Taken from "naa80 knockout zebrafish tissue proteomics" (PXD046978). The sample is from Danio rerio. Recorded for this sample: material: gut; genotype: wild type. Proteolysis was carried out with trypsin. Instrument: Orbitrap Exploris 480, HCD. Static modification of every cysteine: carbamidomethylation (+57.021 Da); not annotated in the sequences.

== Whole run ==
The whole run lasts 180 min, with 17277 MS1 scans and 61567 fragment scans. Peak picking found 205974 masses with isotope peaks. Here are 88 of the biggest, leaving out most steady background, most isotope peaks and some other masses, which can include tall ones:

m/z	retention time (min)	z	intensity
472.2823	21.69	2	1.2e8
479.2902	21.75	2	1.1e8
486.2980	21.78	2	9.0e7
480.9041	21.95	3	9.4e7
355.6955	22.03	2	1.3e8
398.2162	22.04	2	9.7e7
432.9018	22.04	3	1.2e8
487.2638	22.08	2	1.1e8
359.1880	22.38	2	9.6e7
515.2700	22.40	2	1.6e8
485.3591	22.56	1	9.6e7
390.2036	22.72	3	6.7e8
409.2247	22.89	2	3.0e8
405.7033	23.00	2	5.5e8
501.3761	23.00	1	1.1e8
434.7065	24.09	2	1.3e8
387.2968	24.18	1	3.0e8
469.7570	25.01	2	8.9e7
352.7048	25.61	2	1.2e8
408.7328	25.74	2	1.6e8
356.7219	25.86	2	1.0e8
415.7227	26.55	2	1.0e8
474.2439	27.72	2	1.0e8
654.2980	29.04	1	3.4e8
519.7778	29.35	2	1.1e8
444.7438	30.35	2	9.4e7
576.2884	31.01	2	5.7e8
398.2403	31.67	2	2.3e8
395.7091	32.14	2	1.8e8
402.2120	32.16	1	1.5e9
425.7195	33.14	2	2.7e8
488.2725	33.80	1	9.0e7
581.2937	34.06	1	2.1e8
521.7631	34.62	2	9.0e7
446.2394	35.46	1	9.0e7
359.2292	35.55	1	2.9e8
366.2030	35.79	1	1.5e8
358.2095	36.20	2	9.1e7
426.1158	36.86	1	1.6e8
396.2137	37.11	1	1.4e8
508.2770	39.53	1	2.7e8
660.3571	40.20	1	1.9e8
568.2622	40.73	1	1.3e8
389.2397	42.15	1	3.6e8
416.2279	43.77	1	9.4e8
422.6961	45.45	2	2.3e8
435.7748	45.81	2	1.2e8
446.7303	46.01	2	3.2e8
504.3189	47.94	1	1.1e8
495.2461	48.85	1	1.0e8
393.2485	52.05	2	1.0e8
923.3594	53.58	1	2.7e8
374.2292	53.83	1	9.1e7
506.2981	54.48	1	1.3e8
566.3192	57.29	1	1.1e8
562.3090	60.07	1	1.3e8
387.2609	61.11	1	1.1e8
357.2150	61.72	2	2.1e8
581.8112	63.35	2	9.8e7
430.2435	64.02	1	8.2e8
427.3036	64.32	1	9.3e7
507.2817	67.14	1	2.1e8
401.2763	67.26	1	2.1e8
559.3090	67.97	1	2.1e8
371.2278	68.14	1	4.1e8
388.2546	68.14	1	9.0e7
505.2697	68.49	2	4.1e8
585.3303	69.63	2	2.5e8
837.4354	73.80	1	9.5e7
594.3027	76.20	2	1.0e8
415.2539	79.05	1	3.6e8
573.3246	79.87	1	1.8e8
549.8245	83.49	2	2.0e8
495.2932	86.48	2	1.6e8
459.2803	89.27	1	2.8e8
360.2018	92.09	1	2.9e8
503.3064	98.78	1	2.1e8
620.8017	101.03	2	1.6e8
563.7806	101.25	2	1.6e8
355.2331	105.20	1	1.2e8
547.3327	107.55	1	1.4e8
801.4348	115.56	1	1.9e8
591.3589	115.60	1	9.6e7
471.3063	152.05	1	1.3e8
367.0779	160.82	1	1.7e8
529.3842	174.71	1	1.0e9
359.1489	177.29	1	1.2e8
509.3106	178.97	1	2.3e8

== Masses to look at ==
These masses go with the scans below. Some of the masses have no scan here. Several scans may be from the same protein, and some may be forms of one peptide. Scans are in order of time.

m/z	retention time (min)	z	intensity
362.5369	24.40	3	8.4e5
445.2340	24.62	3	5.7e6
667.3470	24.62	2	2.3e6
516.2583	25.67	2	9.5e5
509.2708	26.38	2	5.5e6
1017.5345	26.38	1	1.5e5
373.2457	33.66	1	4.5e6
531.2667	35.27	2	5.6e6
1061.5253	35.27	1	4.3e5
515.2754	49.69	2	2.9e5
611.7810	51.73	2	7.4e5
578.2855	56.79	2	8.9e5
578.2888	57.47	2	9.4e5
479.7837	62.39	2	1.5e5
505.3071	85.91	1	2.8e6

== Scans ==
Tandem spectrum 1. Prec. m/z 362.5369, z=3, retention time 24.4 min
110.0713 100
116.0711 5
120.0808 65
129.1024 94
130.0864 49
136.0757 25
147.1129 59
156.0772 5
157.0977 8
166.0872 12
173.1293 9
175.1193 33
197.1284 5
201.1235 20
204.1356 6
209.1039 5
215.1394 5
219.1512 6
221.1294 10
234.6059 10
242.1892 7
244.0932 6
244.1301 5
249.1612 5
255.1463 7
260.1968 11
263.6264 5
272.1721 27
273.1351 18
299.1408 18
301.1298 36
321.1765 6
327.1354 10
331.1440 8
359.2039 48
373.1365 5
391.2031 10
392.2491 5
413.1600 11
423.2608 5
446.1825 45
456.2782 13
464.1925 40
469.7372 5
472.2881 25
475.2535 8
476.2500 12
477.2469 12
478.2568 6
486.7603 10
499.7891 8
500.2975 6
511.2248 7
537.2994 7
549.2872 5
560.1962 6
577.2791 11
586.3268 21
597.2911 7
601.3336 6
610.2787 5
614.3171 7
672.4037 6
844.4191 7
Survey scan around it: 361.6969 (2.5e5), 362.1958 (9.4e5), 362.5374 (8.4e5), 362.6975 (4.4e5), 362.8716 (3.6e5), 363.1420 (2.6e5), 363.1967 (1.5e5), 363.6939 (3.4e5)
What each peak is:
175.1193 y1
272.1721 y2
359.2039 y3
472.2881 y4
601.3336 y5
844.4191 y7
486.7603 y8²⁺
242.1892 b2
614.3171 b5
255.1463 y2-NH3
597.2911 b5-NH3
Match: LKDQELSPR (confident, 99%)

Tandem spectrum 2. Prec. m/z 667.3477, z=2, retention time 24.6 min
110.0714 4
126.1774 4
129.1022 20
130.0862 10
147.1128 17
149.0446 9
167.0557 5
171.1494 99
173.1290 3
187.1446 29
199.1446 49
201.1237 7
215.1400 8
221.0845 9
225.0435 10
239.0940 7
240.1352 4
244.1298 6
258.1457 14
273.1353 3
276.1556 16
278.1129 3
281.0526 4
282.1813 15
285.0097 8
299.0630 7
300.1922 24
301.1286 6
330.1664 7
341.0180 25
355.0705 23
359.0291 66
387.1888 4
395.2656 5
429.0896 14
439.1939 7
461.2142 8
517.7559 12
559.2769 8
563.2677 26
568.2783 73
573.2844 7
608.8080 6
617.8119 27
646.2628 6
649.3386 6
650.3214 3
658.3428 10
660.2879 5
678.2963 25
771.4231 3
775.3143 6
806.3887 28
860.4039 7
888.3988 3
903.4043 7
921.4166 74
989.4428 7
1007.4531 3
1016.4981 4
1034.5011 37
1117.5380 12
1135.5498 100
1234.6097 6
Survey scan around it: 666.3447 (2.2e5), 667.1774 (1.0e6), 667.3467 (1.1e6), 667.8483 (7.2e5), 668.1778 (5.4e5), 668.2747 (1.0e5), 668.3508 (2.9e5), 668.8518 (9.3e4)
What each peak is:
147.1128 y1
276.1556 y2
563.2677 y5
678.2963 y6
806.3887 y7
921.4166 y8
461.2142 y8²⁺
1034.5011 y9
517.7559 y9²⁺
1135.5498 y10
568.2783 y10²⁺
1234.6097 y11
617.8119 y11²⁺
199.1446 b2
300.1922 b3
771.4231 b7
129.1022 y1-H2O
130.0862 y1-NH3
258.1457 y2-H2O
387.1888 y3-H2O
660.2879 y6-H2O
903.4043 y8-H2O
1016.4981 y9-H2O
1117.5380 y10-H2O
559.2769 y10-H2O²⁺
608.8080 y11-H2O²⁺
282.1813 b3-H2O
395.2656 b4-H2O
171.1494 a2
658.3428 parent-H2O²⁺
173.1290 int. VT-CO
187.1446 int. TI-CO
201.1237 int. VT
215.1400 int. TI
244.1298 int. DK
330.1664 int. TID
Match: VVTIDKDGTEEK (confident, 99%)

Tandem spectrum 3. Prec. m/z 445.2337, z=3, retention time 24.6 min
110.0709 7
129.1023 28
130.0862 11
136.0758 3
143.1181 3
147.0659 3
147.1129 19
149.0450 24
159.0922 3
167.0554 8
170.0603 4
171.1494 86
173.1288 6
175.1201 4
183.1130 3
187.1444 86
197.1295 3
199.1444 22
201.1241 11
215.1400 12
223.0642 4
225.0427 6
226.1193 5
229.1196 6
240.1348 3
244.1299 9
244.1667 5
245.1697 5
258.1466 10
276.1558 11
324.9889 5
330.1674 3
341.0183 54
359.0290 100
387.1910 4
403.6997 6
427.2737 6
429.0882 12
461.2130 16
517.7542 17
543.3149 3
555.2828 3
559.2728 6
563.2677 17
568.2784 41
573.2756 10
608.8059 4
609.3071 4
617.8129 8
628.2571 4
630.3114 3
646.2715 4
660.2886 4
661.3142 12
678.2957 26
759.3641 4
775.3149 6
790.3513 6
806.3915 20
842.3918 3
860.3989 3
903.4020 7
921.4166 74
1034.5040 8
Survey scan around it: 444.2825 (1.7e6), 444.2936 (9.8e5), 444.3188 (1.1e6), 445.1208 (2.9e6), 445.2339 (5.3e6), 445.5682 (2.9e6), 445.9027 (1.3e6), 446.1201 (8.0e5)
Same neutral mass as scan 2, at another charge and at about the same time. Recurring here: scan 2's y6, y7, y8, y8²⁺, y9, y9²⁺, y10²⁺ and y11²⁺.
What each peak is:
147.1129 y1
276.1558 y2
563.2677 y5
678.2957 y6
806.3915 y7
403.6997 y7²⁺
921.4166 y8
461.2130 y8²⁺
1034.5040 y9
517.7542 y9²⁺
568.2784 y10²⁺
617.8129 y11²⁺
199.1444 b2
129.1023 y1-H2O
130.0862 y1-NH3
258.1466 y2-H2O
387.1910 y3-H2O
660.2886 y6-H2O
903.4020 y8-H2O
559.2728 y10-H2O²⁺
608.8059 y11-H2O²⁺
171.1494 a2
173.1288 int. VT-CO
183.1130 int. VT-H2O
187.1444 int. TI-CO
197.1295 int. TI-H2O
201.1241 int. VT
215.1400 int. TI
229.1196 int. ID
244.1299 int. DK
330.1674 int. TID
609.3071 y11-H2O²⁺ M+1
Match: VVTIDKDGTEEK (confident, 99%)

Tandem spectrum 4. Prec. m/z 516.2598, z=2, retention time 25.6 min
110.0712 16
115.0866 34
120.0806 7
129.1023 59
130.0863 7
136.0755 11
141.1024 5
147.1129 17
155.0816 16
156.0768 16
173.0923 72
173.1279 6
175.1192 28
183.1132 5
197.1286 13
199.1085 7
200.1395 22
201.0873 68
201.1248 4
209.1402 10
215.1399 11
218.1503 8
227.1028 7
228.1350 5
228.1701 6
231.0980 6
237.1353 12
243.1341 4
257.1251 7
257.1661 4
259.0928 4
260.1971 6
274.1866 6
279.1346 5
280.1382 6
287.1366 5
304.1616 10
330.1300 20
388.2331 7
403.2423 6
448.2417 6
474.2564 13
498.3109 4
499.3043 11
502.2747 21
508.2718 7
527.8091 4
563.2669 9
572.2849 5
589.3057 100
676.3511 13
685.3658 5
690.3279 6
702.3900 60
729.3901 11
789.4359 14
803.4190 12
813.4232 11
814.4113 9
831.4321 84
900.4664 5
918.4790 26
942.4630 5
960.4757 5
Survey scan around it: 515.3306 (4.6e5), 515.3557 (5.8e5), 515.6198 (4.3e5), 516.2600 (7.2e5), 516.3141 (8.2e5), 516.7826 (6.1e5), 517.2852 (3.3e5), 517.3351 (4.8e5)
What each peak is:
175.1192 y1
274.1866 y2
388.2331 y3
502.2747 y4
589.3057 y5
702.3900 y6
831.4321 y7
960.4757 y8
201.0873 b2
330.1300 b3
572.2849 y5-NH3
685.3658 y6-NH3
813.4232 y7-H2O
814.4113 y7-NH3
942.4630 y8-H2O
173.0923 a2
173.1279 int. LS-CO
183.1132 int. LS-H2O
201.1248 int. LS
215.1399 int. EL-CO
231.0980 int. EE-CO
243.1341 int. EL
259.0928 int. EE
Match: AEELSNNVR (confident, 99%)

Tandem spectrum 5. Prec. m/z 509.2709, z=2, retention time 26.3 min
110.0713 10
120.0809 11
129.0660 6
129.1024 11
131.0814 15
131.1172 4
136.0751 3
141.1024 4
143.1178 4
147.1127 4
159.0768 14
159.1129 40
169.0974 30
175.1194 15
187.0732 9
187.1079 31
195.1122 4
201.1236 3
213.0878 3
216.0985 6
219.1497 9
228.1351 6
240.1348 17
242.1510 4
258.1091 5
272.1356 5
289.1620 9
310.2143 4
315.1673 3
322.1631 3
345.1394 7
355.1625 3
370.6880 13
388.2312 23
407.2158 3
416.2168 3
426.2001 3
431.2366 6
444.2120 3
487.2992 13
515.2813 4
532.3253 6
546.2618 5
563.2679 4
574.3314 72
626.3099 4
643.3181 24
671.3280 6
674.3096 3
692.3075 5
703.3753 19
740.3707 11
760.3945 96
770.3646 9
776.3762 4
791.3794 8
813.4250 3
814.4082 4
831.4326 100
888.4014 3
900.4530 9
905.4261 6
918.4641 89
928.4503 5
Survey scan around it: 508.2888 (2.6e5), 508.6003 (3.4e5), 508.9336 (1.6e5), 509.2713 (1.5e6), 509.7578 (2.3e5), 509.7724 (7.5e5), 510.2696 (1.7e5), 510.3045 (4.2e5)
What each peak is:
175.1194 y1
289.1620 y2
388.2312 y3
487.2992 y4
574.3314 y5
703.3753 y6
760.3945 y7
831.4326 y8
416.2168 y8²⁺
918.4641 y9
187.1079 b2
315.1673 b4
444.2120 b5
272.1356 y2-NH3
813.4250 y8-H2O
814.4082 y8-NH3
407.2158 y8-H2O²⁺
900.4530 y9-H2O
169.0974 b2-H2O
240.1348 b3-H2O
426.2001 b5-H2O
159.1129 a2
129.0660 int. AG
131.0814 int. SA-CO
159.0768 int. SA
187.0732 int. GE
216.0985 int. SAG
258.1091 int. AGE
345.1394 int. SAGE
Match: VSAGESVVNR (confident, 99%)
Probably mixed in: INVEEGETK/2 at m/z 509.76, with y1 147.1127, b2 228.1351, y5 563.2679, y6 692.3075, y7 791.3794, y8 905.4261

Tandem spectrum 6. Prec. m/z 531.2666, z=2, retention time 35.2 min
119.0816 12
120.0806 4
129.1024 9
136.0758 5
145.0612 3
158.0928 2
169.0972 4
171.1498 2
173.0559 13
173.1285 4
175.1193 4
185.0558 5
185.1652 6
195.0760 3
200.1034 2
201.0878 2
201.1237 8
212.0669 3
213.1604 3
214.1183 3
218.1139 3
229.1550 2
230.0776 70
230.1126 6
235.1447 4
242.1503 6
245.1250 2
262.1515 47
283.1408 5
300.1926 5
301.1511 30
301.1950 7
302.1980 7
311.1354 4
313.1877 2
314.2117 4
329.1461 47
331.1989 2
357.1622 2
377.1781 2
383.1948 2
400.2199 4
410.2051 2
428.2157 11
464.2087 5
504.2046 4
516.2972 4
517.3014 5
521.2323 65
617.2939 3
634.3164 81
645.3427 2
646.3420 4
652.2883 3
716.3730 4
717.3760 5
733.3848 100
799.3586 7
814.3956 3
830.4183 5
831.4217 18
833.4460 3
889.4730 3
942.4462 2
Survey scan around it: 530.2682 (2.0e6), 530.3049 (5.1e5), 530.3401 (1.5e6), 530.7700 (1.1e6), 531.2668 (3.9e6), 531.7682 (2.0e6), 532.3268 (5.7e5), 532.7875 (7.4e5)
What each peak is:
175.1193 y1
262.1515 y2
377.1781 y3
464.2087 y4
521.2323 y5
634.3164 y6
733.3848 y7
889.4730 y9
173.0559 b2
230.0776 b3
329.1461 b4
428.2157 b5
158.0928 y1-NH3
245.1250 y2-NH3
504.2046 y5-NH3
617.2939 y6-NH3
212.0669 b3-H2O
311.1354 b4-H2O
410.2051 b5-H2O
145.0612 a2
301.1511 a4
400.2199 a5
185.1652 int. VI-CO
213.1604 int. VI
214.1183 int. GGV
313.1877 int. GGVV
Match: DGGVVIGSDSR (confident, 99%)

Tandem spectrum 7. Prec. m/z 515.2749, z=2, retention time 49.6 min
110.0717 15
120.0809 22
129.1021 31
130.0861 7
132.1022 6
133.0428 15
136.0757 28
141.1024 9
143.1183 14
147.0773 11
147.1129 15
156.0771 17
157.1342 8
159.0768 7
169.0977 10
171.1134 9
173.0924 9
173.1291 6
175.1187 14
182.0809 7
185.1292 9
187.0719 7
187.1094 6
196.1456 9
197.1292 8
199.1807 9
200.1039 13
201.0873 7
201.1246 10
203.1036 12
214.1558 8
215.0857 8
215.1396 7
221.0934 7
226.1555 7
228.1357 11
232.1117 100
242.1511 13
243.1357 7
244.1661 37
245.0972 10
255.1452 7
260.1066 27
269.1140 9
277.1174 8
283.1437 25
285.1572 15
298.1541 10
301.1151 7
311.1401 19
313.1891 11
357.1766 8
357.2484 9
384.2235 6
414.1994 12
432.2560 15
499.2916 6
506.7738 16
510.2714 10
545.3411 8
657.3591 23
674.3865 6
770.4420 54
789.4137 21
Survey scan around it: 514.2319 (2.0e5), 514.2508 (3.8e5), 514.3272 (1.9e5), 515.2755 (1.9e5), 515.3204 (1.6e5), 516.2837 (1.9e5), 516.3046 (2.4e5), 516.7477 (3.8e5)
What each peak is:
147.1129 y1
244.1661 y2
357.2484 y3
657.3591 y6
770.4420 y7
260.1066 b2
129.1021 y1-H2O
130.0861 y1-NH3
226.1555 y2-H2O
133.0428 a1
232.1117 a2
285.1572 int. LGN
301.1151 int. GNE
357.1766 int. NEL
384.2235 int. VLGN
414.1994 int. LGNE
Match: CVLGNELPK (confident, 99%)

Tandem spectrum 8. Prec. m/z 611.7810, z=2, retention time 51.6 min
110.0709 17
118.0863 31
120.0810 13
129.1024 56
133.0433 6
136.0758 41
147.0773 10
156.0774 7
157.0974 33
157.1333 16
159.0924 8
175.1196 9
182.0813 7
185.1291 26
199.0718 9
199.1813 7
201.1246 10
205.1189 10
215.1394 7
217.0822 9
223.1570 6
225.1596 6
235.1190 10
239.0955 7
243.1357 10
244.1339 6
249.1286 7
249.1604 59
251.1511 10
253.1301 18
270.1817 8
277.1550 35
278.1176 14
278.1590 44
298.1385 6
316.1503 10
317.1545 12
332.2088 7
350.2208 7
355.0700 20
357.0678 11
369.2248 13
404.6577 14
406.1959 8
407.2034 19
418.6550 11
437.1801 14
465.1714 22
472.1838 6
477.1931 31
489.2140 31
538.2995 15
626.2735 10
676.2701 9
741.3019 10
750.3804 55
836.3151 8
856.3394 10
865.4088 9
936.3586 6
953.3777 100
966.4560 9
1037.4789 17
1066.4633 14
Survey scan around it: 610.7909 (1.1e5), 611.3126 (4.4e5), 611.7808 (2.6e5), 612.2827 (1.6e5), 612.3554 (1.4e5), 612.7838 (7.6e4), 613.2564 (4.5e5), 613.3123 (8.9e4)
What each peak is:
118.0863 y1
278.1176 y2
489.2140 y4
626.2735 y5
741.3019 y6
953.3777 y8
477.1931 y8²⁺
1066.4633 y9
157.0974 b2
270.1817 b3
472.1838 y4-NH3
936.3586 y8-NH3
407.2034 b8-H2O²⁺
129.1024 a2
465.1714 int. PDDH
676.2701 int. PDDHPN
110.0709 immonium H
133.0433 immonium C(cam)
Match: GVLPDDHPNCV (confident, 99%)

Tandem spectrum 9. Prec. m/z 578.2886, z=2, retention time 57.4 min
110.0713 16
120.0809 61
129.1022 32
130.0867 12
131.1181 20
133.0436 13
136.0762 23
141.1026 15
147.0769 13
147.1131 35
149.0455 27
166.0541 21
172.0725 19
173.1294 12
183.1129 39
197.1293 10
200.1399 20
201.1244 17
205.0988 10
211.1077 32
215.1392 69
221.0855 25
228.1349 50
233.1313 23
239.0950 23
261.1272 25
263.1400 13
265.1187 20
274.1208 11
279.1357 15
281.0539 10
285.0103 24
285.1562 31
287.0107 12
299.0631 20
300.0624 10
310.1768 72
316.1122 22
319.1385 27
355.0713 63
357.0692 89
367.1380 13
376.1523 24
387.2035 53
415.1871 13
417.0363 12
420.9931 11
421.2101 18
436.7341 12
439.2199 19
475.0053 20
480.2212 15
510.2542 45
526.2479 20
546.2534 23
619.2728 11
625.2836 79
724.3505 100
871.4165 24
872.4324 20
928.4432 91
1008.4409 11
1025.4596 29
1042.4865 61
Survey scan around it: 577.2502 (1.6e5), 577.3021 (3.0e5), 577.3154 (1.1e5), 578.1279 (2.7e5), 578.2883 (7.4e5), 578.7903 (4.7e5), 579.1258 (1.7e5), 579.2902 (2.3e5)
What each peak is:
147.1131 y1
310.1768 y2
439.2199 y3
510.2542 y4
625.2836 y5
724.3505 y6
871.4165 y7
928.4432 y8
1042.4865 y9
228.1349 b2
285.1562 b3
129.1022 y1-H2O
130.0867 y1-NH3
421.2101 y3-H2O
1025.4596 y9-NH3
211.1077 b2-NH3
200.1399 a2
172.0725 int. NG
205.0988 int. GF
316.1122 int. DAE
319.1385 int. NGF
120.0809 immonium F
136.0762 immonium Y
Match: INGFVDAEYK (confident, 99%)

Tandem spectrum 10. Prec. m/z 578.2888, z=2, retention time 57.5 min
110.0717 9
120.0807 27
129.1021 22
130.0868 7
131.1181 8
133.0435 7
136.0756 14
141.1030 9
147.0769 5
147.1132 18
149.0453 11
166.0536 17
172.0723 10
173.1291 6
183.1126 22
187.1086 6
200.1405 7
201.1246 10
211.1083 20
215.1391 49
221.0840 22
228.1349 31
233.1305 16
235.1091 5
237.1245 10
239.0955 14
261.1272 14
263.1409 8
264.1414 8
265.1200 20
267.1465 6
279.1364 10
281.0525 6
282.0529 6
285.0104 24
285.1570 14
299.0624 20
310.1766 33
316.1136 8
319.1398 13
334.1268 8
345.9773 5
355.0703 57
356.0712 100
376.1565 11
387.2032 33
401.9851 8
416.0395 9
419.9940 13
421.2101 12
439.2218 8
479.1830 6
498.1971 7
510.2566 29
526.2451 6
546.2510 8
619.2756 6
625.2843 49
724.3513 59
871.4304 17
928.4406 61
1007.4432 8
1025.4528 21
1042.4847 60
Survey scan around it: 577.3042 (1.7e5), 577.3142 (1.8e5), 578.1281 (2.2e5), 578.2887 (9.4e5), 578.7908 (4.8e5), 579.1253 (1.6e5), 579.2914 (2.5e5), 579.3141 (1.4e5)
Same precursor as scan 9 and at about the same time. Shared peaks include that scan's y2, y3, y4, y5, y6, y7, y8 and y9.
What each peak is:
147.1132 y1
310.1766 y2
439.2218 y3
510.2566 y4
625.2843 y5
724.3513 y6
871.4304 y7
928.4406 y8
1042.4847 y9
228.1349 b2
285.1570 b3
129.1021 y1-H2O
130.0868 y1-NH3
421.2101 y3-H2O
1025.4528 y9-NH3
211.1083 b2-NH3
267.1465 b3-H2O
200.1405 a2
172.0723 int. NG
316.1136 int. DAE
319.1398 int. NGF
120.0807 immonium F
136.0756 immonium Y
Match: INGFVDAEYK (confident, 99%)

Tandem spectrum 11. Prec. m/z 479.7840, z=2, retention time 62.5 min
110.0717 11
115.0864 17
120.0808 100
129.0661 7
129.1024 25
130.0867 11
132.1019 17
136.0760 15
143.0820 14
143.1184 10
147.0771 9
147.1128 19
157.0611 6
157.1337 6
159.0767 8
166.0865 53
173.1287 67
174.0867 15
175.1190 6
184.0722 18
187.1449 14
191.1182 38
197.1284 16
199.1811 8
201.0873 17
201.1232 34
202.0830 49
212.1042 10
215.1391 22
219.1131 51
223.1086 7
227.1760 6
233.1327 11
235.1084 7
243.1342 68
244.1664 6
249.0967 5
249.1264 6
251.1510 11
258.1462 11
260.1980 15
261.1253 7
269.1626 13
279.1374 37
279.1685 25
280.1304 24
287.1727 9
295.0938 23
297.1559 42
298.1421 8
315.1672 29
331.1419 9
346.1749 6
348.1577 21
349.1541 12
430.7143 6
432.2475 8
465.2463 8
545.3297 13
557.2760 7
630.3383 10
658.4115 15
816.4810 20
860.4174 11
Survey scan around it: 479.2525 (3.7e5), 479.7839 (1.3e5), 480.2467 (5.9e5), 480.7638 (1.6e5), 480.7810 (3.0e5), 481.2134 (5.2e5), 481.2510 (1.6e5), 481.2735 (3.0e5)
What each peak is:
147.1128 y1
260.1980 y2
432.2475 y4
545.3297 y5
658.4115 y6
816.4810 y8
143.0820 b2
129.1024 y1-H2O
130.0867 y1-NH3
212.1042 b3-H2O
115.0864 a2
Match: AASALLGDIK (fairly confident, 90%)

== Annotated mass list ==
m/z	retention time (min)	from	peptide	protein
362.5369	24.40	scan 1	LKDQELSPR	ndufb6
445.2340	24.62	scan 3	VVTIDKDGTEEK	psmb9a
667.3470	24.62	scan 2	VVTIDKDGTEEK	psmb9a
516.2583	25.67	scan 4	AEELSNNVR	hacl1
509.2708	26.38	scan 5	VSAGESVVNR	psmb9a
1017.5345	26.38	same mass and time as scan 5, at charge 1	VSAGESVVNR	psmb9a
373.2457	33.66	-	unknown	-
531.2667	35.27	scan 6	DGGVVIGSDSR	psmb9a
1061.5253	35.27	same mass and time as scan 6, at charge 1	DGGVVIGSDSR	psmb9a
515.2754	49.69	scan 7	CVLGNELPK	psmb9a
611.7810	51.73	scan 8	GVLPDDHPNCV	hacl1
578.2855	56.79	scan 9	INGFVDAEYK	psmb9a
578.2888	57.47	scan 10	INGFVDAEYK	psmb9a
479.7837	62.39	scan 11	AASALLGDIK	hacl1
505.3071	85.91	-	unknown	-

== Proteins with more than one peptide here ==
- Scans 2, 3, 5, 6, 7, 9 and 10: 5 peptides of Proteasome subunit beta (psmb9a, Q9PUS3). These scans cover residues 28-48, 153-162 and 194-214 of its 218 residues.
- Scans 4, 8 and 11: 3 peptides of 2-hydroxyacyl-CoA lyase 1 (hacl1, Q6NYI5). These scans cover residues 242-252 and 298-316 of its 568 residues.